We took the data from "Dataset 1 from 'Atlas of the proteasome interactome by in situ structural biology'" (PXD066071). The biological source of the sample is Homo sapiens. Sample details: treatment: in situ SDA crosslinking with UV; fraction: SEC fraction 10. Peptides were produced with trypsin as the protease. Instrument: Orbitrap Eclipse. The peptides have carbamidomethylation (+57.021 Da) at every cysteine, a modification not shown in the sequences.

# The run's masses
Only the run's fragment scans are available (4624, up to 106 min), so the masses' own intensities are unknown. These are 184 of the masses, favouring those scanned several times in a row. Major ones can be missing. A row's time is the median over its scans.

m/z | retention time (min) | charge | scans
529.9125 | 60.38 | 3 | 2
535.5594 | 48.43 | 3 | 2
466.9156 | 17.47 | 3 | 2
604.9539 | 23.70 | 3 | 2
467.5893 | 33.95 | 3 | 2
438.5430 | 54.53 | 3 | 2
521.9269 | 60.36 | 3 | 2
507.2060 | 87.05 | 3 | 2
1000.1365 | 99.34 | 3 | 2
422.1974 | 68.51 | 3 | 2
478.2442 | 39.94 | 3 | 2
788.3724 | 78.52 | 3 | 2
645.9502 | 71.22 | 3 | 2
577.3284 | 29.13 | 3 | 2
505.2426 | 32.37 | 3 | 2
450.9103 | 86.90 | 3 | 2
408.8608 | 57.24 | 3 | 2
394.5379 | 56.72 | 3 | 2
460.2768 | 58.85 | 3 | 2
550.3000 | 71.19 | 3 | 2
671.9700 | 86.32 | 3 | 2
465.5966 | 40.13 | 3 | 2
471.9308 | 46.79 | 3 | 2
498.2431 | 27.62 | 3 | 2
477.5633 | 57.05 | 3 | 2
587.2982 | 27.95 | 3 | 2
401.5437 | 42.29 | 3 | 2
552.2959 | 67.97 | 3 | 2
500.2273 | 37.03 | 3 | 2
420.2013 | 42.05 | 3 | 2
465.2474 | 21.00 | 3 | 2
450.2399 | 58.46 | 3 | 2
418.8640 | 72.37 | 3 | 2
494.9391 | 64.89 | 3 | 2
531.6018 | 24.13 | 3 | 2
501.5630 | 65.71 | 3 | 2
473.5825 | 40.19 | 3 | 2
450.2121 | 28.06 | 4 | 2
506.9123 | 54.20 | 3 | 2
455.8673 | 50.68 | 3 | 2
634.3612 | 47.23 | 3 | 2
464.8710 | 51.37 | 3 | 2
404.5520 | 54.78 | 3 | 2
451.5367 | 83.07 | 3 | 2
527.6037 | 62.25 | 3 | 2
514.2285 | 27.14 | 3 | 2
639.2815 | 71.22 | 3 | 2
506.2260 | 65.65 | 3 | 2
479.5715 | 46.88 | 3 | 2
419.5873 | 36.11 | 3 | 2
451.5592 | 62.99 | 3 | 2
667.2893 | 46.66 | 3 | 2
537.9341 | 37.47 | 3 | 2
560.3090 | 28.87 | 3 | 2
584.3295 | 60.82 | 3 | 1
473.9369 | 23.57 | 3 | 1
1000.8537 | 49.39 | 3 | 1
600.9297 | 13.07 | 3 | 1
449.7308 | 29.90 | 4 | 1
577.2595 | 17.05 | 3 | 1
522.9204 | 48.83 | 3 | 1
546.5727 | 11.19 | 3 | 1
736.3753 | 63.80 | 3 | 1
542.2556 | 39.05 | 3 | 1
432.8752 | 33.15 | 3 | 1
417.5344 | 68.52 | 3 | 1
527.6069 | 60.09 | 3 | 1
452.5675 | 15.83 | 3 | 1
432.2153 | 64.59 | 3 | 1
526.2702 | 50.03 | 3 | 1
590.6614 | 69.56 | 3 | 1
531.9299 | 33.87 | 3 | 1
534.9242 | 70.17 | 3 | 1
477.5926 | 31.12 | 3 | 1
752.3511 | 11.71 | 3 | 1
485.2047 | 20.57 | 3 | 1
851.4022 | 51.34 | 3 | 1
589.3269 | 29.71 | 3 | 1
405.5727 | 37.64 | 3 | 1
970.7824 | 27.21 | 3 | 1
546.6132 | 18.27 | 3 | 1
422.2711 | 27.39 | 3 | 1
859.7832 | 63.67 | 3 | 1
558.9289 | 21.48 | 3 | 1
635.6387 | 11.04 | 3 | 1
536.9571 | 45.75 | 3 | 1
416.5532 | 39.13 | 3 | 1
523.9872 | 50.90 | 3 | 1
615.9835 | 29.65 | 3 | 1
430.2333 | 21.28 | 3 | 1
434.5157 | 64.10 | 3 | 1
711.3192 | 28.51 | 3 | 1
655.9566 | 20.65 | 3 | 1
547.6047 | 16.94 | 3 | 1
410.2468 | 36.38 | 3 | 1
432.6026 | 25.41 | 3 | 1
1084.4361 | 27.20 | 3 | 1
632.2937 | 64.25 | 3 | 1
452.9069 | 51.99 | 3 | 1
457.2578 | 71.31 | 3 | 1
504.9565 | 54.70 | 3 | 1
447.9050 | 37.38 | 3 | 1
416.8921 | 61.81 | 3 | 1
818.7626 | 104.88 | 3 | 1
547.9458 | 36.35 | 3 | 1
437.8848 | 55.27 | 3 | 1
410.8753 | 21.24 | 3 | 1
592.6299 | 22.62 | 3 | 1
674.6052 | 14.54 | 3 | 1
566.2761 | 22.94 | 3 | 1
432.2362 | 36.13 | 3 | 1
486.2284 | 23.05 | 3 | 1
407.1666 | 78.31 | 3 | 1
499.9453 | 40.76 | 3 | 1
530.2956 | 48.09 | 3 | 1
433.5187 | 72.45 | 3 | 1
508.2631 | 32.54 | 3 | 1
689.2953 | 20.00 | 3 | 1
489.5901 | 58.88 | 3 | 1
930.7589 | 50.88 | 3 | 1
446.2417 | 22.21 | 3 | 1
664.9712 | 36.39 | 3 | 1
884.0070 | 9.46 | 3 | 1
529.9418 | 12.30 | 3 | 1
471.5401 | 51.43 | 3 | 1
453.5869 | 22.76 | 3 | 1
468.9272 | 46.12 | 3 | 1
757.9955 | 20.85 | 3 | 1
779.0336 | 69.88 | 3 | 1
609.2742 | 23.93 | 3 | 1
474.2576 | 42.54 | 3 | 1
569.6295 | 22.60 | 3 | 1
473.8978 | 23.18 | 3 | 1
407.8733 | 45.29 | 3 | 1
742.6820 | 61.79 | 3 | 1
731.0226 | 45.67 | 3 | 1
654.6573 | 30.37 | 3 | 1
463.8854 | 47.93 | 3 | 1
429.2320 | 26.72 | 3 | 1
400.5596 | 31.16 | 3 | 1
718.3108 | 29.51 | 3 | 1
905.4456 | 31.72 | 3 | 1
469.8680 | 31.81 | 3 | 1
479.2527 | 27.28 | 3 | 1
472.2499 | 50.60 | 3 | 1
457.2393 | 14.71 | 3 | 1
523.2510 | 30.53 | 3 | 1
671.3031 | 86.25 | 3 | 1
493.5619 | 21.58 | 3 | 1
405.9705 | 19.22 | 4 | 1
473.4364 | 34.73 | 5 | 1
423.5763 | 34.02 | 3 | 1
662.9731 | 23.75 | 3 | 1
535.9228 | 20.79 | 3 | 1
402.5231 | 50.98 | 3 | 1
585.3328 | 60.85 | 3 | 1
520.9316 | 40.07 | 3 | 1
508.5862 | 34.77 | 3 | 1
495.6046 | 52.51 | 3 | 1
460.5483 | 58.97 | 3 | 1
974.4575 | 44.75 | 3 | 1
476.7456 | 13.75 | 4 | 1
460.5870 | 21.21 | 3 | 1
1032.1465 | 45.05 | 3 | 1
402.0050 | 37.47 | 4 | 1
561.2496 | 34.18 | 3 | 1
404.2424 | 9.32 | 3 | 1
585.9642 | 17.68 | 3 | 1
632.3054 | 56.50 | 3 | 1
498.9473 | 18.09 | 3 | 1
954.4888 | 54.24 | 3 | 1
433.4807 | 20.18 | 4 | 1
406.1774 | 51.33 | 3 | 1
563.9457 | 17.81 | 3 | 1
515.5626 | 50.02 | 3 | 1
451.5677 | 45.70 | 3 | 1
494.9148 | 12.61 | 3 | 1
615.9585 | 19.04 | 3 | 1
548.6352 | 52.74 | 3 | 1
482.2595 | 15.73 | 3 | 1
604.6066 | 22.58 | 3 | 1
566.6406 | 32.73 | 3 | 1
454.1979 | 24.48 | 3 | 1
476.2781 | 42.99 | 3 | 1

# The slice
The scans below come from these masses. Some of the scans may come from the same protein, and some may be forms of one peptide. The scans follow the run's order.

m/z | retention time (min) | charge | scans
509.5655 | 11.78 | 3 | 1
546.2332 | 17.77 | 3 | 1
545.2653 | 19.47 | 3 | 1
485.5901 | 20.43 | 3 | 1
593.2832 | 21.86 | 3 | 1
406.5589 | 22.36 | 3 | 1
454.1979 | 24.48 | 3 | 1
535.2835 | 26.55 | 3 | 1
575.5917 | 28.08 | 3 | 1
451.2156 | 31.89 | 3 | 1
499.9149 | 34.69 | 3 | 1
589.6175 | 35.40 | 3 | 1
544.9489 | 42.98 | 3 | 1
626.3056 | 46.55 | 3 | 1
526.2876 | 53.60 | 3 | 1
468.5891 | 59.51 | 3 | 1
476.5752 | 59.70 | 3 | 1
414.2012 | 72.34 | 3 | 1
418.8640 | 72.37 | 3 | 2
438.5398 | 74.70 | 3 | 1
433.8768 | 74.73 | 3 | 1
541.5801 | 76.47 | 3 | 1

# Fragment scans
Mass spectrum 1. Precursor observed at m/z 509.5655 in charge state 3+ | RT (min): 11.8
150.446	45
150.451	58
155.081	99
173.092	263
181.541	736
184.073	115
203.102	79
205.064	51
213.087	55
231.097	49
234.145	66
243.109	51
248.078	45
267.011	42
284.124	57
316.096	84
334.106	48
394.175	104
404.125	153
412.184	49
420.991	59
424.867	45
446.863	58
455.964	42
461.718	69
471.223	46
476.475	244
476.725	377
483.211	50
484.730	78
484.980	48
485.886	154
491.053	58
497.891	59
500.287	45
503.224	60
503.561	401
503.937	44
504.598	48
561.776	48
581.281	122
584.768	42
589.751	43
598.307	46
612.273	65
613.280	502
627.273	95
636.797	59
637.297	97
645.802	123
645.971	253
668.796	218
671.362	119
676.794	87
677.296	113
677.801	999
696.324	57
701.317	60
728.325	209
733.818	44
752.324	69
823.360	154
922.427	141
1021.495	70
Possible sequences: {"ATEGM[+15.9949]VVADKN[+0.9840]CSK": "99%"}
From: Proteasome subunit beta type-7 (PSMB7, Q99436)
Assignments: 155.081 = b2-H2O | 173.092 = b2 | 203.102 = internal TE-CO | 205.064 = internal GM[+15.9949] | 213.087 = internal TE-H2O | 231.097 = internal TE | 234.145 = y2 | 284.124 = b3-H2O | 316.096 = internal EGM[+15.9949]-H2O | 334.106 = internal EGM[+15.9949] | 394.175 = y3 | 412.184 = y7²⁺ | 461.718 = y8²⁺ | 485.886 = y13³⁺ | 503.561 = parent-H2O³⁺ | 581.281 = y11-CH4SO²⁺ | 584.768 = y10²⁺ | 613.280 = y11²⁺ | 637.297 = y5 | 645.802 = y12-CH4SO²⁺ | 668.796 = y12-H2O²⁺ | 677.801 = y12²⁺ | 696.324 = y13-CH4SO²⁺ | 728.325 = y13²⁺ | 752.324 = y6 | 823.360 = y7 | 922.427 = y8 | 1021.495 = y9

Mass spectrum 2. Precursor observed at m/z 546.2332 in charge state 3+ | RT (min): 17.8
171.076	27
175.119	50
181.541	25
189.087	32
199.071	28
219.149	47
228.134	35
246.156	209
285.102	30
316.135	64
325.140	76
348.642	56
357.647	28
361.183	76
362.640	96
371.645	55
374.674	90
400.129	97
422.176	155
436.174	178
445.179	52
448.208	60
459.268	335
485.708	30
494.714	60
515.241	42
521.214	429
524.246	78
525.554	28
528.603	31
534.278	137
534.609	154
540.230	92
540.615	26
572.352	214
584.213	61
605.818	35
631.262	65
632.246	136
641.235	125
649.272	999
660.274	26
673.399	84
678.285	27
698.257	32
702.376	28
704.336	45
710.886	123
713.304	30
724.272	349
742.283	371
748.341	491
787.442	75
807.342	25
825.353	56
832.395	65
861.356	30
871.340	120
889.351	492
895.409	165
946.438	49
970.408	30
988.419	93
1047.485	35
Possible sequences: {"HM[+15.9949]DPSGTFVQCDAR": "99%"}
From: Proteasome subunit alpha type-5 (PSMA5, P28066)
Assignments: 175.119 = y1 | 228.134 = internal VQ | 246.156 = y2 | 285.102 = b2 | 316.135 = y5-H2O²⁺ | 325.140 = y5²⁺ | 361.183 = y3 | 362.640 = b7-H2O²⁺ | 371.645 = b7²⁺ | 374.674 = y6²⁺ | 400.129 = b3 | 436.174 = b8-H2O²⁺ | 445.179 = b8²⁺ | 448.208 = y7²⁺ | 485.708 = b9-H2O²⁺ | 494.714 = b9²⁺ | 521.214 = y4 | 540.230 = parent-H2O³⁺ | 584.213 = b5 | 631.262 = y5-H2O | 632.246 = y5-NH3 | 641.235 = b6 | 649.272 = y5 | 678.285 = b7-CH4SO | 724.272 = b7-H2O | 742.283 = b7 | 748.341 = y6 | 825.353 = b8-CH4SO | 861.356 = a8 | 871.340 = b8-H2O | 889.351 = b8 | 895.409 = y7 | 970.408 = b9-H2O | 988.419 = b9

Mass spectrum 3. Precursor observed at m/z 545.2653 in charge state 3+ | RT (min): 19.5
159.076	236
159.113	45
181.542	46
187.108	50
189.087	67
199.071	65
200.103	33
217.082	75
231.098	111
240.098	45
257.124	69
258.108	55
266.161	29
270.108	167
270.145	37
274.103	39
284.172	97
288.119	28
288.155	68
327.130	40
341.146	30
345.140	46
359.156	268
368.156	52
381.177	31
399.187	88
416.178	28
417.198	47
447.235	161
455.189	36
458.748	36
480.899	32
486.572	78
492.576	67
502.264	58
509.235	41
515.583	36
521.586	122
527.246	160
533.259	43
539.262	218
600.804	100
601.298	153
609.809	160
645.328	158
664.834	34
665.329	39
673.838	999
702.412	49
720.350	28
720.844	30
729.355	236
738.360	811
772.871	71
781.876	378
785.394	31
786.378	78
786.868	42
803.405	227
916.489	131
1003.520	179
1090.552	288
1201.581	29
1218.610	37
Possible sequences: {"ASEGAQSSLQEVYHK": "99%"}
From: Proteasome subunit alpha type-5 (PSMA5, P28066)
Assignments: 159.076 = b2 | 189.087 = internal SE-CO | 199.071 = internal SE-H2O | 200.103 = internal AQ | 217.082 = internal SE | 240.098 = internal QE-H2O | 257.124 = internal GAQ | 258.108 = internal QE | 266.161 = y2-H2O | 270.108 = b3-H2O | 270.145 = internal SSL-H2O | 274.103 = internal SEG | 284.172 = y2 | 288.119 = b3 | 288.155 = internal SSL | 327.130 = b4-H2O | 345.140 = b4 | 416.178 = b5 | 447.235 = y3 | 458.748 = y7²⁺ | 492.576 = y13³⁺ | 502.264 = y8²⁺ | 521.586 = y14³⁺ | 539.262 = parent-H2O³⁺ | 600.804 = y10-H2O²⁺ | 601.298 = y10-NH3²⁺ | 609.809 = y10²⁺ | 645.328 = y11²⁺ | 664.834 = y12-H2O²⁺ | 665.329 = y12-NH3²⁺ | 673.838 = y12²⁺ | 729.355 = y13-H2O²⁺ | 738.360 = y13²⁺ | 772.871 = y14-H2O²⁺ | 781.876 = y14²⁺ | 785.394 = y6-H2O | 786.378 = y6-NH3 | 803.405 = y6 | 916.489 = y7 | 1003.520 = y8 | 1090.552 = y9 | 1201.581 = y10-NH3 | 1218.610 = y10

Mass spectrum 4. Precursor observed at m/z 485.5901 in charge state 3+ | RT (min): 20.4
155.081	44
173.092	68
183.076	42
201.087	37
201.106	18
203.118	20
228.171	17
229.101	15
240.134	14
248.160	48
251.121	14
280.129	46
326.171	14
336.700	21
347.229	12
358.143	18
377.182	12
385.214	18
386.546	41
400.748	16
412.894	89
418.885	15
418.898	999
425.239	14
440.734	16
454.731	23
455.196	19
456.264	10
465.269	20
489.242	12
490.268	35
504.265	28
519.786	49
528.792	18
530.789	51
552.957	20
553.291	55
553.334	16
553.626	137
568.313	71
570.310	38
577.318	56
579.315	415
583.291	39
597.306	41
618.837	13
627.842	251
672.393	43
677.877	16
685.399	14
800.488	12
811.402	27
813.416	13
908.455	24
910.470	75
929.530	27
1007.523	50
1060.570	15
Possible sequences: {"EAPPMEKPEVVKT": "99%"}
From: Small ribosomal subunit protein uS19 (RPS15, P62841)
Assignments: 173.092 = a2 | 183.076 = b2-H2O | 201.087 = b2 | 248.160 = y2 | 280.129 = b3-H2O | 326.171 = internal PEV | 336.700 = y6²⁺ | 347.229 = y3 | 358.143 = internal PME | 377.182 = b4-H2O | 386.546 = y10³⁺ | 400.748 = y7²⁺ | 418.898 = y11³⁺ | 425.239 = internal PEVV | 455.196 = internal PPME | 456.264 = y8-H2O²⁺ | 465.269 = y8²⁺ | 530.789 = y9²⁺ | 553.334 = internal PEVVK | 570.310 = y10-H2O²⁺ | 579.315 = y10²⁺ | 583.291 = internal PPMEK | 618.837 = y11-H2O²⁺ | 627.842 = y11²⁺ | 672.393 = y6 | 800.488 = y7 | 929.530 = y8 | 1060.570 = y9

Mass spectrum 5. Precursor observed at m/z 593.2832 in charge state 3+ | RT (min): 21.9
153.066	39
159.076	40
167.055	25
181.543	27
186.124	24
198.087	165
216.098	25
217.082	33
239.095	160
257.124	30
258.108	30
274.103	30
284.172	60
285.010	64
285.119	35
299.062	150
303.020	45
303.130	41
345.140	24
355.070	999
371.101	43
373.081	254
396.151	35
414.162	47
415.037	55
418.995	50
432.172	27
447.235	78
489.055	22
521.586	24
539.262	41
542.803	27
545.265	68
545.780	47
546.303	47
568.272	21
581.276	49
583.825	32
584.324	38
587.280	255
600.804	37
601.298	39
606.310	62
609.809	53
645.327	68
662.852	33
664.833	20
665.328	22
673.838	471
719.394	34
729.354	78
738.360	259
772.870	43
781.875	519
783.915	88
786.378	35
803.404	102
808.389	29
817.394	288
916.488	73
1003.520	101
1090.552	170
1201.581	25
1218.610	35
Relative to scan 3, the neutral mass is about 144.05 Da heavier. Recurring here: scan 3's y9, y10, y10²⁺, y11²⁺, y12²⁺, y13²⁺, y14²⁺ and y14³⁺. Moved by the same mass: that scan's b2 to 303.130 (b4 here), b3 to 432.172 (b5 here).
Possible sequences: {"GSASEGAQSSLQEVYHK": "99%"}
From: Proteasome subunit alpha type-5 (PSMA5, P28066)
Assignments: 159.076 = internal SA | 198.087 = b3-H2O | 216.098 = b3 | 217.082 = internal SE | 257.124 = internal GAQ | 258.108 = internal QE | 274.103 = internal SEG | 284.172 = y2 | 285.119 = b4-H2O | 303.130 = b4 | 345.140 = internal ASEG | 414.162 = b5-H2O | 432.172 = b5 | 447.235 = y3 | 521.586 = y14³⁺ | 545.265 = y15³⁺ | 545.780 = y9²⁺ | 546.303 = y4 | 587.280 = parent-H2O³⁺ | 600.804 = y10-H2O²⁺ | 601.298 = y10-NH3²⁺ | 609.809 = y10²⁺ | 645.327 = y11²⁺ | 664.833 = y12-H2O²⁺ | 665.328 = y12-NH3²⁺ | 673.838 = y12²⁺ | 729.354 = y13-H2O²⁺ | 738.360 = y13²⁺ | 772.870 = y14-H2O²⁺ | 781.875 = y14²⁺ | 786.378 = y6-NH3 | 803.404 = y6 | 808.389 = y15-H2O²⁺ | 817.394 = y15²⁺ | 916.488 = y7 | 1003.520 = y8 | 1090.552 = y9 | 1201.581 = y10-NH3 | 1218.610 = y10

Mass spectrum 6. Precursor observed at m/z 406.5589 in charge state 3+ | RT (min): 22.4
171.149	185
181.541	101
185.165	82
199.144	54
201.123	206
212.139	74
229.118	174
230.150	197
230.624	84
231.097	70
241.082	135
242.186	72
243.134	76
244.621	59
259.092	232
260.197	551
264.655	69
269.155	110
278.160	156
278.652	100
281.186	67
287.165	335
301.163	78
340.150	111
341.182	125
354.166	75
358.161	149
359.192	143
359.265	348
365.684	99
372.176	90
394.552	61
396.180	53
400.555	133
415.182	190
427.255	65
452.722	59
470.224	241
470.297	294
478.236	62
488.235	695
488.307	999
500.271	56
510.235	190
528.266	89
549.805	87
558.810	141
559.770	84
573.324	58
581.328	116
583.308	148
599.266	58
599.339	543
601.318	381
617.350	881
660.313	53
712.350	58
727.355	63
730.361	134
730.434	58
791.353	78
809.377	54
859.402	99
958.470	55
Possible sequences: {"TKEELEEVIK": "99%"}
From: Proteasome subunit alpha type-5 (PSMA5, P28066)
Assignments: 201.123 = internal EV-CO | 212.139 = b2-H2O | 229.118 = internal EV | 230.150 = b2 | 231.097 = internal EE-CO | 241.082 = internal EE-H2O | 242.186 = y2-H2O | 243.134 = internal EL | 244.621 = b4²⁺ | 259.092 = internal EE | 260.197 = y2 | 287.165 = y7³⁺ | 301.163 = b5²⁺ | 340.150 = internal EEV-H2O | 341.182 = b3-H2O | 354.166 = internal EEL-H2O | 358.161 = internal EEV | 359.192 = b3 | 359.265 = y3 | 365.684 = b6²⁺ | 372.176 = internal EEL | 400.555 = parent-H2O³⁺ | 470.224 = b4-H2O | 470.297 = y4-H2O | 488.235 = b4 | 488.307 = y4 | 500.271 = internal KEEL | 549.805 = y9-H2O²⁺ | 558.810 = y9²⁺ | 573.324 = a5 | 583.308 = b5-H2O | 599.339 = y5-H2O | 601.318 = b5 | 617.350 = y5 | 712.350 = b6-H2O | 730.361 = b6 | 730.434 = y6 | 859.402 = b7 | 958.470 = b8

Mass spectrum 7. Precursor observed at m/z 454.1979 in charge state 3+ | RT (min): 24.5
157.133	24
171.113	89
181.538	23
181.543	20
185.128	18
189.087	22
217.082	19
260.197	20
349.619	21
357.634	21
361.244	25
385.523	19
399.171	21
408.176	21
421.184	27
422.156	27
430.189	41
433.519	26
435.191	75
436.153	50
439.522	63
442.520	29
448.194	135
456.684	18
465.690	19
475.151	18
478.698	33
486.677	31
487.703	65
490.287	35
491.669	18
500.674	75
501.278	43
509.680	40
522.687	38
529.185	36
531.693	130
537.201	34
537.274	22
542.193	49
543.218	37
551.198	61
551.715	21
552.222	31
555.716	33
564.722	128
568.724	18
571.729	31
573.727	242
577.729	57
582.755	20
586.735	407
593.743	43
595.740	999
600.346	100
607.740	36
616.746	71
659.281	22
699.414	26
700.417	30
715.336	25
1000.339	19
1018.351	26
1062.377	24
Possible sequences: {"GLSEDTTEETLK + a calcium ion in place of two protons (+37.947 Da) (site open)": "90%"}
From: Nucleolin (NCL, P19338)
Assignments: 171.113 = b2 | 189.087 = internal SE-CO | 217.082 = internal SE | 260.197 = y2 | 361.244 = y3 | 421.184 = y7-H2O²⁺ | 430.189 = y7²⁺ | 435.191 = y11³⁺ | 448.194 = parent-H2O³⁺ | 478.698 = y8-H2O²⁺ | 487.703 = y8²⁺ | 490.287 = y4 | 543.218 = y9-H2O²⁺ | 552.222 = y9²⁺ | 586.735 = y10-H2O²⁺ | 595.740 = y10²⁺ | 1000.339 = b9

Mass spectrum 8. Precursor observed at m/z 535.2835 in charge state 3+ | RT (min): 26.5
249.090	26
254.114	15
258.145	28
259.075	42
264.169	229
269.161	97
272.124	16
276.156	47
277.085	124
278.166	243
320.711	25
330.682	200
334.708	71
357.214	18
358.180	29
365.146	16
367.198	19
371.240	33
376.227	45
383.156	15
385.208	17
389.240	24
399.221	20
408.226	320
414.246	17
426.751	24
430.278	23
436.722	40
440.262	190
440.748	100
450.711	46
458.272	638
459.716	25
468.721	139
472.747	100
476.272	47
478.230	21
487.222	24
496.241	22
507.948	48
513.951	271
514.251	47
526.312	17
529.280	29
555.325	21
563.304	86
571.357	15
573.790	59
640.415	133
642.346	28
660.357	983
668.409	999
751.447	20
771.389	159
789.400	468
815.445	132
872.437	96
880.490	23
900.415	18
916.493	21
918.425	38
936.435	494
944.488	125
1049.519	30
Possible sequences: {"RITSPLM[+15.9949]EPSSIEK": "99%"}
From: Proteasome subunit alpha type-5 (PSMA5, P28066)
Assignments: 249.090 = internal M[+15.9949]E-CO | 254.114 = internal PSS-H2O | 258.145 = y2-H2O | 259.075 = internal M[+15.9949]E-H2O | 269.161 = b5-H2O²⁺ | 272.124 = internal PSS | 276.156 = y2 | 277.085 = internal M[+15.9949]E | 278.166 = b5²⁺ | 330.682 = y6²⁺ | 334.708 = b6²⁺ | 358.180 = internal PLM[+15.9949] | 371.240 = b3 | 385.208 = internal PSSI | 389.240 = y3 | 399.221 = b7-H2O²⁺ | 408.226 = b7²⁺ | 430.278 = a4 | 436.722 = y8-CH4SO²⁺ | 440.262 = b4-H2O | 458.272 = b4 | 459.716 = y8-H2O²⁺ | 468.721 = y8²⁺ | 472.747 = b8²⁺ | 476.272 = y4 | 487.222 = internal PLM[+15.9949]E | 513.951 = parent-CH4SO³⁺ | 514.251 = internal PSSIE | 529.280 = parent-H2O³⁺ | 555.325 = b5 | 563.304 = y5 | 573.790 = y10²⁺ | 640.415 = a6 | 642.346 = y6-H2O | 660.357 = y6 | 668.409 = b6 | 751.447 = b7-CH4SO | 771.389 = y7-H2O | 789.400 = y7 | 815.445 = b7 | 872.437 = y8-CH4SO | 880.490 = b8-CH4SO | 916.493 = a8 | 918.425 = y8-H2O | 936.435 = y8 | 944.488 = b8 | 1049.519 = y9

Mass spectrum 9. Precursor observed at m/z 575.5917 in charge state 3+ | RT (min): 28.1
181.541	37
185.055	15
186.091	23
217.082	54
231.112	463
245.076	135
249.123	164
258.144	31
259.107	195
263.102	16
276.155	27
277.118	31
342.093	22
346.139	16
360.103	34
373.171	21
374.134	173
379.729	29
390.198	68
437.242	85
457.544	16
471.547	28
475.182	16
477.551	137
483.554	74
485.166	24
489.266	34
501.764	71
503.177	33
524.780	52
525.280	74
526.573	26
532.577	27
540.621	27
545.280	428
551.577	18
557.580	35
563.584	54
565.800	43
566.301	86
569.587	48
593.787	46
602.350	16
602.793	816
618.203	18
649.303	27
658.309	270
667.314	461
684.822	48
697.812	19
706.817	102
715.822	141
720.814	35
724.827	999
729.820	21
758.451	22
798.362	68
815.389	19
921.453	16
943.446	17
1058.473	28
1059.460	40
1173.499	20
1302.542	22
Possible sequences: {"EFDEDSEDRLVNEK": "99%"}
From: Septin-9 (SEPTIN9, Q9UHD8)
Assignments: 217.082 = internal SE | 245.076 = internal DE | 249.123 = a2 | 258.144 = y2-H2O | 259.107 = b2-H2O | 263.102 = internal FD | 276.155 = y2 | 277.118 = b2 | 342.093 = internal DED-H2O | 360.103 = internal DED | 373.171 = y3-NH3 | 374.134 = b3-H2O | 379.729 = y6²⁺ | 390.198 = y3 | 437.242 = y7²⁺ | 483.554 = y12³⁺ | 489.266 = y4 | 501.764 = y8²⁺ | 503.177 = b4-H2O | 532.577 = y13³⁺ | 545.280 = y9²⁺ | 569.587 = parent-H2O³⁺ | 593.787 = y10-H2O²⁺ | 602.350 = y5 | 602.793 = y10²⁺ | 618.203 = b5-H2O | 658.309 = y11-H2O²⁺ | 667.314 = y11²⁺ | 715.822 = y12-H2O²⁺ | 724.827 = y12²⁺ | 758.451 = y6 | 798.362 = y13²⁺

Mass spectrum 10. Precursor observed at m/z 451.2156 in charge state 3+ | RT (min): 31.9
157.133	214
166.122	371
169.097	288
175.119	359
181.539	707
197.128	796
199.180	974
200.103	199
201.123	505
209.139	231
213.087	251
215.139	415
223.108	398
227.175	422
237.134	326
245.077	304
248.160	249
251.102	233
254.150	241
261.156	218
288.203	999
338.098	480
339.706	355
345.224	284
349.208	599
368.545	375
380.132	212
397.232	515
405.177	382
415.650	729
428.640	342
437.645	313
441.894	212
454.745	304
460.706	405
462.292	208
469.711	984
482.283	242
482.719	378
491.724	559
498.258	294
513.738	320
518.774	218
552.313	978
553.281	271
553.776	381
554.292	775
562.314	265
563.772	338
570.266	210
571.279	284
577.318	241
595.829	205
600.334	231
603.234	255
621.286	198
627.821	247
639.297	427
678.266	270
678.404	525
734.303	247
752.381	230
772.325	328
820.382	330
Possible sequences: no reliable match

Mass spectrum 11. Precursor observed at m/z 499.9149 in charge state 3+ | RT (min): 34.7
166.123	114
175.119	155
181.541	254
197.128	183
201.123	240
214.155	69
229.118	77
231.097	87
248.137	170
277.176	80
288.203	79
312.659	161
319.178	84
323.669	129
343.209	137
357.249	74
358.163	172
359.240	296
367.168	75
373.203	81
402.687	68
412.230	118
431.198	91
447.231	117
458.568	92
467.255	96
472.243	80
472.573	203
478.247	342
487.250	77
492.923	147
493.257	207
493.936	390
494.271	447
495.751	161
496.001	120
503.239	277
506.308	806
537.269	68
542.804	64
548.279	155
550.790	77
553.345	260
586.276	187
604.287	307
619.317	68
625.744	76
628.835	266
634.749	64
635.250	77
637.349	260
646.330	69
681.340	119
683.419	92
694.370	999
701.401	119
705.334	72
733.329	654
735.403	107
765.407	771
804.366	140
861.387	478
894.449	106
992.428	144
Possible sequences: {"RSVCTEAGMFAIR": "99%"}
From: 26S proteasome regulatory subunit 7 (PSMC2, P35998)
Assignments: 175.119 = y1 | 231.097 = internal TE | 288.203 = y2 | 319.178 = y5²⁺ | 343.209 = b3 | 358.163 = b6-H2O²⁺ | 359.240 = y3 | 367.168 = b6²⁺ | 402.687 = b7²⁺ | 431.198 = b8²⁺ | 503.239 = b4 | 506.308 = y4 | 586.276 = b5-H2O | 604.287 = b5 | 637.349 = y5 | 694.370 = y6 | 705.334 = a6 | 733.329 = b6 | 765.407 = y7 | 804.366 = b7 | 861.387 = b8 | 894.449 = y8 | 992.428 = b9

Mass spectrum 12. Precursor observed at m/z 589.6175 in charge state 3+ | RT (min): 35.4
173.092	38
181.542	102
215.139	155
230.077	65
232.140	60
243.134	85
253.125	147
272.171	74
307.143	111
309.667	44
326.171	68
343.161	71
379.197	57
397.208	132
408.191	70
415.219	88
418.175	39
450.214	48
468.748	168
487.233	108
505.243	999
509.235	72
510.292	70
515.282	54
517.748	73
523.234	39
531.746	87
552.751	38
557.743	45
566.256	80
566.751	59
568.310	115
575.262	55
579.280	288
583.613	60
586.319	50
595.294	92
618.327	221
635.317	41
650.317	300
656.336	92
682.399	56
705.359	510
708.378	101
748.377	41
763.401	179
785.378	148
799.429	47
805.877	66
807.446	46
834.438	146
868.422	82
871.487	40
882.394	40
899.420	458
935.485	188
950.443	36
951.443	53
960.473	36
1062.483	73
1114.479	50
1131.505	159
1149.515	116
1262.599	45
Possible sequences: {"GVDRIDENYSLPTCK": "99%"}
From: SEC23-interacting protein (SEC23IP, Q9Y6Y8)
Assignments: 253.125 = y4²⁺ | 307.143 = y2 | 309.667 = y5²⁺ | 408.191 = y3 | 450.214 = b8²⁺ | 487.233 = y4-H2O | 505.243 = y4 | 523.234 = b9-NH3²⁺ | 531.746 = b9²⁺ | 566.256 = b10-H2O²⁺ | 566.751 = b10-NH3²⁺ | 575.262 = b10²⁺ | 583.613 = parent-H2O³⁺ | 618.327 = y5 | 656.336 = b6 | 705.359 = y6 | 785.378 = b7 | 805.877 = y13²⁺ | 868.422 = y7 | 882.394 = b8-NH3 | 899.420 = b8 | 1062.483 = b9 | 1131.505 = b10-H2O | 1149.515 = b10 | 1262.599 = b11

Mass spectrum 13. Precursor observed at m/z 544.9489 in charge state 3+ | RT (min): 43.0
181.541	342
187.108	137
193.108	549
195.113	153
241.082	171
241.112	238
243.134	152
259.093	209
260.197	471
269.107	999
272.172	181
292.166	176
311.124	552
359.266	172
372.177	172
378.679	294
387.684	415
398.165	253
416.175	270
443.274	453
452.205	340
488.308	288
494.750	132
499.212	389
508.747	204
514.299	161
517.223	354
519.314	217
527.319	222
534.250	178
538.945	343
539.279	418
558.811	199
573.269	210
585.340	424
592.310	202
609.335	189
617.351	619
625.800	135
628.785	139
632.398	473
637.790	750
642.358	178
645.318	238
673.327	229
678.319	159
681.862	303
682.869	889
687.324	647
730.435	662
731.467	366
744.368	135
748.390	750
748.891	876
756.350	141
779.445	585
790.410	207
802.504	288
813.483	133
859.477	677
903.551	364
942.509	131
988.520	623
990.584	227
Compared with scan 6, this peptide measures about 415.17 Da heavier. Shared peaks include scan 6's y2, y3, y4, y5, y6 and y9²⁺. Moved by the same mass, divided by the ion's charge: scan 6's b2 to 645.318 (b5 here), b4²⁺ to 452.205 (b7²⁺ here), b5²⁺ to 508.747 (b8²⁺ here), b6²⁺ to 573.269 (b9²⁺ here).
Possible sequences: {"HMFTKEELEEVIK": "99%"}
From: Proteasome subunit alpha type-5 (PSMA5, P28066)
Assignments: 241.082 = internal EE-H2O | 241.112 = a2 | 243.134 = internal EL | 259.093 = internal EE | 260.197 = y2 | 269.107 = b2 | 359.266 = y3 | 372.177 = internal EEL | 378.679 = b6-H2O²⁺ | 387.684 = b6²⁺ | 398.165 = b3-H2O | 416.175 = b3 | 452.205 = b7²⁺ | 488.308 = y4 | 499.212 = b4-H2O | 508.747 = b8²⁺ | 517.223 = b4 | 538.945 = parent-H2O³⁺ | 539.279 = parent-H2O³⁺ M+1 | 558.811 = y9²⁺ | 573.269 = b9²⁺ | 609.335 = y10²⁺ | 617.351 = y5 | 628.785 = b10-H2O²⁺ | 637.790 = b10²⁺ | 645.318 = b5 | 678.319 = b11-H2O²⁺ | 682.869 = y11²⁺ | 687.324 = b11²⁺ | 730.435 = y6 | 748.390 = y12²⁺ | 748.891 = y12²⁺ M+1 | 756.350 = b6-H2O | 859.477 = y7 | 988.520 = y8

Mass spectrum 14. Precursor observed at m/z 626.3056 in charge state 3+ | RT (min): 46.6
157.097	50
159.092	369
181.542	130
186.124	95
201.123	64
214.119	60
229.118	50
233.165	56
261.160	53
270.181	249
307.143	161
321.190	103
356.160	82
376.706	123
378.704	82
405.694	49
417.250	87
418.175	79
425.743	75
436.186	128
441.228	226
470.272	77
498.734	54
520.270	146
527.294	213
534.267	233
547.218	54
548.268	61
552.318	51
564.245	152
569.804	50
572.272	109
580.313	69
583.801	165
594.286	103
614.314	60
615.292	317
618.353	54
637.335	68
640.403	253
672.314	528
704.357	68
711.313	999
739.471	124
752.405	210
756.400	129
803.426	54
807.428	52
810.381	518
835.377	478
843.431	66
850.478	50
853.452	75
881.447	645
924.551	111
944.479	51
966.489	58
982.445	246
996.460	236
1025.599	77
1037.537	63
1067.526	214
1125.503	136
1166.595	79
Possible sequences: {"LRAEGPQEWVFQECK": "99%"}
From: Insulin-degrading enzyme (IDE, P14735)
Assignments: 159.092 = imm(W) | 307.143 = y2 | 356.160 = y5²⁺ | 376.706 = b7²⁺ | 405.694 = y6²⁺ | 418.175 = y3-H2O | 436.186 = y3 | 441.228 = b8²⁺ | 470.272 = b4 | 498.734 = y7²⁺ | 527.294 = b5 | 534.267 = b9²⁺ | 547.218 = y4-NH3 | 564.245 = y4 | 583.801 = b10²⁺ | 711.313 = y5 | 752.405 = b7 | 810.381 = y6 | 853.452 = a8 | 881.447 = b8 | 996.460 = y7 | 1067.526 = b9 | 1125.503 = y8 | 1166.595 = b10

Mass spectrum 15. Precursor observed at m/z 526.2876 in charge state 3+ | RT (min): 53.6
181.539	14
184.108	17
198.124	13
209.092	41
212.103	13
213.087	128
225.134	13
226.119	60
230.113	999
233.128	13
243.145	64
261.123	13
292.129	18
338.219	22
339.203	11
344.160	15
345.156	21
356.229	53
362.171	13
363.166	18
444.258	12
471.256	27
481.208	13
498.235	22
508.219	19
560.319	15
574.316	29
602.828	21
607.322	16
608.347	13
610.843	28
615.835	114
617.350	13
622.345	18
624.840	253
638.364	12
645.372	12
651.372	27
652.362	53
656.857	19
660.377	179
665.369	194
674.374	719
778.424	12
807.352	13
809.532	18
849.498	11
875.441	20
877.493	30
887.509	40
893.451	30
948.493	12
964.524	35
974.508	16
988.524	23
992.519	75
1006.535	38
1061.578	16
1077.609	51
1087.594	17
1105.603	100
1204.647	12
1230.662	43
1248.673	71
Possible sequences: {"NKLDFLRPYTVPN": "99%"}
From: Proteasome subunit beta type-7 (PSMB7, Q99436)
Assignments: 212.103 = y2-H2O | 213.087 = y2-NH3 | 225.134 = b2-H2O | 226.119 = b2-NH3 | 230.113 = y2 | 233.128 = internal PY-CO | 243.145 = b2 | 261.123 = internal PY | 338.219 = b3-H2O | 339.203 = b3-NH3 | 344.160 = internal PYT-H2O | 356.229 = b3 | 362.171 = internal PYT | 444.258 = b7²⁺ | 471.256 = b4 | 574.316 = b9²⁺ | 615.835 = b10-H2O²⁺ | 624.840 = b10²⁺ | 665.369 = b11-H2O²⁺ | 674.374 = b11²⁺ | 887.509 = b7 | 1230.662 = b10-H2O | 1248.673 = b10

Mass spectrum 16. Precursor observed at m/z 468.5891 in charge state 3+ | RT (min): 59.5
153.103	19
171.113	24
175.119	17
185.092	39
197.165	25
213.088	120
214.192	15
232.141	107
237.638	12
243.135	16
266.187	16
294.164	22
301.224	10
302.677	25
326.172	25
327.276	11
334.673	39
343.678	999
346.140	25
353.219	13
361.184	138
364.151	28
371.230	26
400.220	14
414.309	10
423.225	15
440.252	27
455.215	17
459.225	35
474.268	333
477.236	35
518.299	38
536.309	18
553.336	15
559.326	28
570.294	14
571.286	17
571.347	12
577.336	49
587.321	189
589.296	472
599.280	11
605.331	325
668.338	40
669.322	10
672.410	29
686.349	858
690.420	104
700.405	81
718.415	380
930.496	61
Possible sequences: {"KIEFSLPDLEGR": "99%"}
From: 26S proteasome regulatory subunit 7 (PSMC2, P35998)
Assignments: 175.119 = y1 | 185.092 = internal PD-CO | 213.088 = internal PD | 214.192 = a2 | 232.141 = y2 | 237.638 = y4²⁺ | 243.135 = internal IE | 294.164 = b5-H2O²⁺ | 326.172 = internal LPD | 334.673 = y6-H2O²⁺ | 343.678 = y6²⁺ | 346.140 = internal EFS-H2O | 353.219 = b3-H2O | 361.184 = y3 | 364.151 = internal EFS | 371.230 = b3 | 400.220 = y7²⁺ | 455.215 = internal PDLE | 474.268 = y4 | 477.236 = internal IEFS | 518.299 = b4 | 571.286 = y5-H2O | 577.336 = a5 | 587.321 = b5-H2O | 589.296 = y5 | 605.331 = b5 | 668.338 = y6-H2O | 669.322 = y6-NH3 | 686.349 = y6 | 690.420 = a6 | 700.405 = b6-H2O | 718.415 = b6 | 930.496 = b8

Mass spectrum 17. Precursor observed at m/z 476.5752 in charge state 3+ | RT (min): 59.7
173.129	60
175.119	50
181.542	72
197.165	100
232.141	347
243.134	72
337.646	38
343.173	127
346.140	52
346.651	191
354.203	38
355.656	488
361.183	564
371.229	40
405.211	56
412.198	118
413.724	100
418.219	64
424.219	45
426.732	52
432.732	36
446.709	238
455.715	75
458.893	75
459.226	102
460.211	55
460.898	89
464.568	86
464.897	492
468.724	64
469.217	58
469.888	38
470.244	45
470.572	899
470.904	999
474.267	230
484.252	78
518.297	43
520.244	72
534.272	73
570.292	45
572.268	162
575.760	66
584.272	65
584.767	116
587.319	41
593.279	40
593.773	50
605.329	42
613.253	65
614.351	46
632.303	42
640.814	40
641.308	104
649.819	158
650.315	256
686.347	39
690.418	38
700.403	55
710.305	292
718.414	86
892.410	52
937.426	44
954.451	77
Compared with scan 16, the neutral mass is about 23.96 Da heavier. The peaks in common include scan 16's b3, b4, b5, b6, y1, y2, y3 and y4. Shifted by that mass, divided by the ion's charge: that scan's b8 to 954.451, y5 to 613.253, y6 to 710.305, y6²⁺ to 355.656, y7²⁺ to 412.198.
Possible sequences: {"KIEFSLPDLEGR, carrying an aluminium ion in place of three protons (+23.958 Da) at an undetermined site": "90%"}
From: 26S proteasome regulatory subunit 7 (PSMC2, P35998)
Assignments: 175.119 = y1 | 232.141 = y2 | 243.134 = internal IE | 343.173 = y3-H2O | 346.651 = y6-H2O²⁺ | 354.203 = b3-NH3 | 355.656 = y6²⁺ | 361.183 = y3 | 371.229 = b3 | 412.198 = y7²⁺ | 446.709 = y8-H2O²⁺ | 455.715 = y8²⁺ | 468.724 = b8-H2O²⁺ | 469.217 = b8-NH3²⁺ | 470.572 = parent-H2O³⁺ | 470.904 = parent-NH3³⁺ | 474.267 = y4 | 518.297 = b4 | 520.244 = y9-H2O²⁺ | 534.272 = b9²⁺ | 584.767 = y10-H2O²⁺ | 587.319 = b5-H2O | 593.773 = y10²⁺ | 605.329 = b5 | 613.253 = y5 | 641.308 = y11-H2O²⁺ | 650.315 = y11²⁺ | 690.418 = a6 | 700.403 = b6-H2O | 710.305 = y6 | 718.414 = b6 | 892.410 = y8-H2O | 937.426 = b8-NH3 | 954.451 = b8

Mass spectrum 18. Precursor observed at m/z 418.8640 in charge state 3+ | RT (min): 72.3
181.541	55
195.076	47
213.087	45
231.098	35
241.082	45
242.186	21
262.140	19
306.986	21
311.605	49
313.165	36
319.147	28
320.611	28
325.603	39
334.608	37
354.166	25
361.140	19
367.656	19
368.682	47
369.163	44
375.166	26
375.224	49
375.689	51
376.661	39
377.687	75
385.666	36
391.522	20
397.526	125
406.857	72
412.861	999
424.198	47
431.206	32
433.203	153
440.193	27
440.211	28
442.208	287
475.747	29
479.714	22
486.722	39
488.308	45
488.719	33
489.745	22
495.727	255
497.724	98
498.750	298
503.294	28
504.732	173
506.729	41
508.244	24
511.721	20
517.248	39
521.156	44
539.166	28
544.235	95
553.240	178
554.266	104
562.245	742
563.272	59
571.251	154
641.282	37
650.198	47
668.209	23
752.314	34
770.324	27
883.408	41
Possible sequences: {"EELEEVIKDI plus a calcium ion in place of two protons (+37.947 Da), site not determined": "90%"}
From: Proteasome subunit alpha type-5 (PSMA5, P28066)
Assignments: 231.098 = a2 | 241.082 = b2-H2O | 242.186 = internal IK | 354.166 = b3-H2O | 368.682 = y6-H2O²⁺ | 375.224 = y3 | 377.687 = y6²⁺ | 412.861 = parent-H2O³⁺ | 433.203 = y7-H2O²⁺ | 442.208 = y7²⁺ | 488.308 = y4 | 489.745 = y8-H2O²⁺ | 495.727 = b8-H2O²⁺ | 498.750 = y8²⁺ | 504.732 = b8²⁺ | 508.244 = internal E[+37.9469]VIK | 539.166 = internal ELEE[+37.9469] | 553.240 = b9-H2O²⁺ | 554.266 = y9-H2O²⁺ | 562.245 = b9²⁺ | 563.272 = y9²⁺ | 650.198 = b5-H2O | 668.209 = b5 | 883.408 = y7

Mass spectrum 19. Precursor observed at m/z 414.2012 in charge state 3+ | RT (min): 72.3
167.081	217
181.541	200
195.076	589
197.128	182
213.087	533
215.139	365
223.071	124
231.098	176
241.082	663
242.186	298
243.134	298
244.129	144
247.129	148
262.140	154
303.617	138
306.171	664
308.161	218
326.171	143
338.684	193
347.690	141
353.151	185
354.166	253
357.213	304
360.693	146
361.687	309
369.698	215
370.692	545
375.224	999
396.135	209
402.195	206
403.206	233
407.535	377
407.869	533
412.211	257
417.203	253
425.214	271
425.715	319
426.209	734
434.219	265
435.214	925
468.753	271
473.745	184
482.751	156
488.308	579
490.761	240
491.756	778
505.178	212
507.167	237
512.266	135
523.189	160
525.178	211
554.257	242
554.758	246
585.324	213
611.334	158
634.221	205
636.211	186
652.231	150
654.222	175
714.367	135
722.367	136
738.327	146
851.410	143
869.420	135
Compared with scan 18, the neutral mass is about 13.99 Da lighter. Shared peaks include that scan's y3 and y4. Moved by the same mass, divided by the ion's charge: scan 18's b5 to 654.222, y6²⁺ to 370.692, y7 to 869.420, y7²⁺ to 435.214, y8²⁺ to 491.756.
Possible sequences: {"EELEEVIKDI plus an aluminium ion in place of three protons (+23.958 Da), site not determined": "90%"}
From: Proteasome subunit alpha type-5 (PSMA5, P28066)
Assignments: 231.098 = a2 | 241.082 = b2-H2O | 247.129 = y2 | 354.166 = b3-H2O | 357.213 = y3-H2O | 361.687 = y6-H2O²⁺ | 370.692 = y6²⁺ | 375.224 = y3 | 396.135 = internal LEE[+23.9581] | 426.209 = y7-H2O²⁺ | 435.214 = y7²⁺ | 482.751 = y8-H2O²⁺ | 488.308 = y4 | 491.756 = y8²⁺ | 525.178 = internal ELEE[+23.9581] | 636.211 = b5-H2O | 654.222 = b5 | 722.367 = y6-H2O | 851.410 = y7-H2O | 869.420 = y7

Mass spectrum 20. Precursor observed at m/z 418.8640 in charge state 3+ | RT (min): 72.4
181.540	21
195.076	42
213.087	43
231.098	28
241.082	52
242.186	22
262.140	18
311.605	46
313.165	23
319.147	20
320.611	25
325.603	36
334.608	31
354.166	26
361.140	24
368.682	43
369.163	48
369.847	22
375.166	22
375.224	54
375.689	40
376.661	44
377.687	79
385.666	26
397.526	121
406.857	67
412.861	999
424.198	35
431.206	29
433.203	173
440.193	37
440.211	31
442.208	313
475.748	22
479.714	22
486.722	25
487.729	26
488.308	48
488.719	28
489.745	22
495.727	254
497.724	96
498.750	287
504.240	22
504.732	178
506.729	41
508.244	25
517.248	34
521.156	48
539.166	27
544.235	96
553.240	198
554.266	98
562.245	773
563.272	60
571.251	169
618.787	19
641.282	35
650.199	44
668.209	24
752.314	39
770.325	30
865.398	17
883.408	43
The same precursor as scan 18 and at about the same time. The peaks in common include scan 18's b9²⁺, y3, y4, y6²⁺, y7, y7²⁺, y8²⁺ and y9²⁺.
Possible sequences: {"EELEEVIKDI, carrying a calcium ion in place of two protons (+37.947 Da) at an undetermined site": "90%"}
From: Proteasome subunit alpha type-5 (PSMA5, P28066)
Assignments: 231.098 = a2 | 241.082 = b2-H2O | 242.186 = internal IK | 354.166 = b3-H2O | 368.682 = y6-H2O²⁺ | 375.224 = y3 | 377.687 = y6²⁺ | 412.861 = parent-H2O³⁺ | 433.203 = y7-H2O²⁺ | 442.208 = y7²⁺ | 488.308 = y4 | 489.745 = y8-H2O²⁺ | 495.727 = b8-H2O²⁺ | 498.750 = y8²⁺ | 504.732 = b8²⁺ | 508.244 = internal E[+37.9469]VIK | 539.166 = internal ELEE[+37.9469] | 553.240 = b9-H2O²⁺ | 554.266 = y9-H2O²⁺ | 562.245 = b9²⁺ | 563.272 = y9²⁺ | 650.199 = b5-H2O | 668.209 = b5 | 865.398 = y7-H2O | 883.408 = y7

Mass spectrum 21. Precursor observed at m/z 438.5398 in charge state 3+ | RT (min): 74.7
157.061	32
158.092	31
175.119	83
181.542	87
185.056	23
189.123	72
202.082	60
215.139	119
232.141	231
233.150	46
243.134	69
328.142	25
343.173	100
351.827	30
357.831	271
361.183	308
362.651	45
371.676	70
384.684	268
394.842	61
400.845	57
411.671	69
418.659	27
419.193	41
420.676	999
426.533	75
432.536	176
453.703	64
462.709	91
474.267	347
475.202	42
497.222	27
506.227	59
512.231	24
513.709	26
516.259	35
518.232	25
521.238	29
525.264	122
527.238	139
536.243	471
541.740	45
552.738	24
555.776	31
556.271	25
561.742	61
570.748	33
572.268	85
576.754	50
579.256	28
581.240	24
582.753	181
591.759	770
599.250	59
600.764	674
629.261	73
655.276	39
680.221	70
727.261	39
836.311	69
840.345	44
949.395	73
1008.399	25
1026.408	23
Compared with scan 16, the neutral mass is about 90.15 Da lighter. Shared peaks include scan 16's y1, y2, y3 and y4. Moved by the same mass: that scan's b8 to 840.345 (b7 here).
Possible sequences: {"IEFSLPDLEGR with a calcium ion in place of two protons (+37.947 Da); the site is not settled": "90%"}
From: 26S proteasome regulatory subunit 7 (PSMC2, P35998)
Assignments: 158.092 = y1-NH3 | 175.119 = y1 | 215.139 = a2 | 232.141 = y2 | 243.134 = b2 | 343.173 = y3-H2O | 357.831 = y9³⁺ | 361.183 = y3 | 362.651 = y6²⁺ | 400.845 = y10³⁺ | 419.193 = y7²⁺ | 432.536 = parent-H2O³⁺ | 453.703 = y8-H2O²⁺ | 462.709 = y8²⁺ | 474.267 = y4 | 527.238 = y9-H2O²⁺ | 536.243 = y9²⁺ | 591.759 = y10-H2O²⁺ | 600.764 = y10²⁺ | 840.345 = b7

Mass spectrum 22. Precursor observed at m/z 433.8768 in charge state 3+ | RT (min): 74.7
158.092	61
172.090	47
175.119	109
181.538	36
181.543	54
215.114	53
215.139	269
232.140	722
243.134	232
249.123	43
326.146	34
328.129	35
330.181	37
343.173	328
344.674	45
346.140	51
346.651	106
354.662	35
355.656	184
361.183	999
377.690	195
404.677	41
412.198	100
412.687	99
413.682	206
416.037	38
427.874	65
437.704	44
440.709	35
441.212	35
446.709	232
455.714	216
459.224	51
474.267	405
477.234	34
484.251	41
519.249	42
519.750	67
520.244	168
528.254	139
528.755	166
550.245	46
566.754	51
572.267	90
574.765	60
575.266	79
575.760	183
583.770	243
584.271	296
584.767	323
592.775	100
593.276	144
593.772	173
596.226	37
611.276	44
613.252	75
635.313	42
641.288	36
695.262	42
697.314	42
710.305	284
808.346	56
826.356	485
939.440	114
Against scan 17, the neutral mass is about 128.10 Da lighter. The peaks in common include that scan's y3, y4, y5, y6, y6²⁺, y7²⁺, y8²⁺ and y10²⁺. Shifted by that mass: that scan's b3 to 243.134 (b2 here), b5 to 477.234 (b4 here), b8 to 826.356 (b7 here).
Possible sequences: {"IEFSLPDLEGR with an aluminium ion in place of three protons (+23.958 Da) (unlocalised)": "90%"}
From: 26S proteasome regulatory subunit 7 (PSMC2, P35998)
Assignments: 158.092 = y1-NH3 | 172.090 = y3-H2O²⁺ | 175.119 = y1 | 215.114 = y2-NH3 | 215.139 = a2 | 232.140 = y2 | 243.134 = b2 | 343.173 = y3-H2O | 346.651 = y6-H2O²⁺ | 355.656 = y6²⁺ | 361.183 = y3 | 412.198 = y7²⁺ | 427.874 = parent-H2O³⁺ | 446.709 = y8-H2O²⁺ | 455.714 = y8²⁺ | 459.224 = b4-H2O | 474.267 = y4 | 477.234 = b4 | 520.244 = y9-H2O²⁺ | 584.767 = y10-H2O²⁺ | 593.772 = y10²⁺ | 596.226 = y5-NH3 | 613.252 = y5 | 710.305 = y6 | 808.346 = b7-H2O | 826.356 = b7 | 939.440 = b8

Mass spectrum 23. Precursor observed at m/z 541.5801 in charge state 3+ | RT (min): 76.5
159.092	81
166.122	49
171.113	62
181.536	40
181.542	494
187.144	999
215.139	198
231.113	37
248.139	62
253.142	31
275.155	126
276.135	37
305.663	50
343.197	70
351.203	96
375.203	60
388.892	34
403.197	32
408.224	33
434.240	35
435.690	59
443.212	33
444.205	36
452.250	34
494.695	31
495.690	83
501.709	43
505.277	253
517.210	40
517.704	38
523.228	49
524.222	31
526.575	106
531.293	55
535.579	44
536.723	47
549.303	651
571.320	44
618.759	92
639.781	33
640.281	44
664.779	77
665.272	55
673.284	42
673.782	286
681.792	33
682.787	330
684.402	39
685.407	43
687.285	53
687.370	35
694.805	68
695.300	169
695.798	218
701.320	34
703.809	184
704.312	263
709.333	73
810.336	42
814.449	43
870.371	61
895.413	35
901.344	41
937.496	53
Possible sequences: {"TIQFVDWCPTGFK plus an aluminium ion in place of three protons (+23.958 Da), site not determined": "90%"}
From: Tubulin alpha-1A chain (TUBA1A, Q71U36) (or a close relative)
Assignments: 159.092 = imm(W) | 187.144 = a2 | 215.139 = b2 | 248.139 = internal QF-CO | 275.155 = y5²⁺ | 276.135 = internal QF | 343.197 = b3 | 351.203 = y3 | 375.203 = internal QFV | 403.197 = internal PTGF | 434.240 = y4-H2O | 452.250 = y4 | 517.704 = y8²⁺ | 531.293 = y5-H2O | 535.579 = parent-H2O³⁺ | 549.303 = y5 | 571.320 = b5-H2O | 695.798 = y11-H2O²⁺ | 709.333 = y6 | 895.413 = y7

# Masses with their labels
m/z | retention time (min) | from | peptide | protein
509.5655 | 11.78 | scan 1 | ATEGM[+15.9949]VVADKN[+0.9840]CSK | PSMB7
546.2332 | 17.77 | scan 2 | HM[+15.9949]DPSGTFVQCDAR | PSMA5
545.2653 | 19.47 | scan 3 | ASEGAQSSLQEVYHK | PSMA5
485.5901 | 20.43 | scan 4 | EAPPMEKPEVVKT | RPS15
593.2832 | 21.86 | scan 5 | GSASEGAQSSLQEVYHK | PSMA5
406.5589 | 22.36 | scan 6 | TKEELEEVIK | PSMA5
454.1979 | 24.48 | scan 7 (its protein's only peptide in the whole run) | GLSEDTTEETLK plus a calcium ion in place of two protons (+37.947 Da), site not determined | NCL (rests on one peptide)
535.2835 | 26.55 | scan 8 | RITSPLM[+15.9949]EPSSIEK | PSMA5
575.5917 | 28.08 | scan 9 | EFDEDSEDRLVNEK | SEPTIN9
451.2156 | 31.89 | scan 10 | no label | -
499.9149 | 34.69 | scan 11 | RSVCTEAGMFAIR | PSMC2
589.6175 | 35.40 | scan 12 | GVDRIDENYSLPTCK | SEC23IP
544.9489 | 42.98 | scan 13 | HMFTKEELEEVIK | PSMA5
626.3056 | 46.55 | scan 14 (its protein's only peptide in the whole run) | LRAEGPQEWVFQECK | IDE (rests on one peptide)
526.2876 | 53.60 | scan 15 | NKLDFLRPYTVPN | PSMB7
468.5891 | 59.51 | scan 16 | KIEFSLPDLEGR | PSMC2
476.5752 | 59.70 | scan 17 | KIEFSLPDLEGR with an aluminium ion in place of three protons (+23.958 Da) (unlocalised) | PSMC2
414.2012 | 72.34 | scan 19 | EELEEVIKDI with an aluminium ion in place of three protons (+23.958 Da); the site is not settled | PSMA5
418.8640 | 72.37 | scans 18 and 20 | EELEEVIKDI and a calcium ion in place of two protons (+37.947 Da), position not fixed by the fragments | PSMA5
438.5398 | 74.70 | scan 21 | IEFSLPDLEGR and a calcium ion in place of two protons (+37.947 Da), position not fixed by the fragments | PSMC2
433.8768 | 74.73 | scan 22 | IEFSLPDLEGR and an aluminium ion in place of three protons (+23.958 Da), position not fixed by the fragments | PSMC2
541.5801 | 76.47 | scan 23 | TIQFVDWCPTGFK and an aluminium ion in place of three protons (+23.958 Da), position not fixed by the fragments | TUBA1A (or a close relative)

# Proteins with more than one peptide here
- Scans 1 and 15: 2 peptides of Proteasome subunit beta type-7 (PSMB7, Q99436). These scans cover residues 63-76 and 224-236 of its 277 residues.
- Scans 2, 3, 5, 6, 8, 13, 18, 19 and 20: 7 peptides of Proteasome subunit alpha type-5 (PSMA5, P28066). These scans cover residues 53-66, 155-168, 171-187 and 227-241 of its 241 residues.
- Scans 11, 16, 17, 21 and 22: 3 peptides of 26S proteasome regulatory subunit 7 (PSMC2, P35998). These scans cover residues 340-351 and 386-398 of its 433 residues.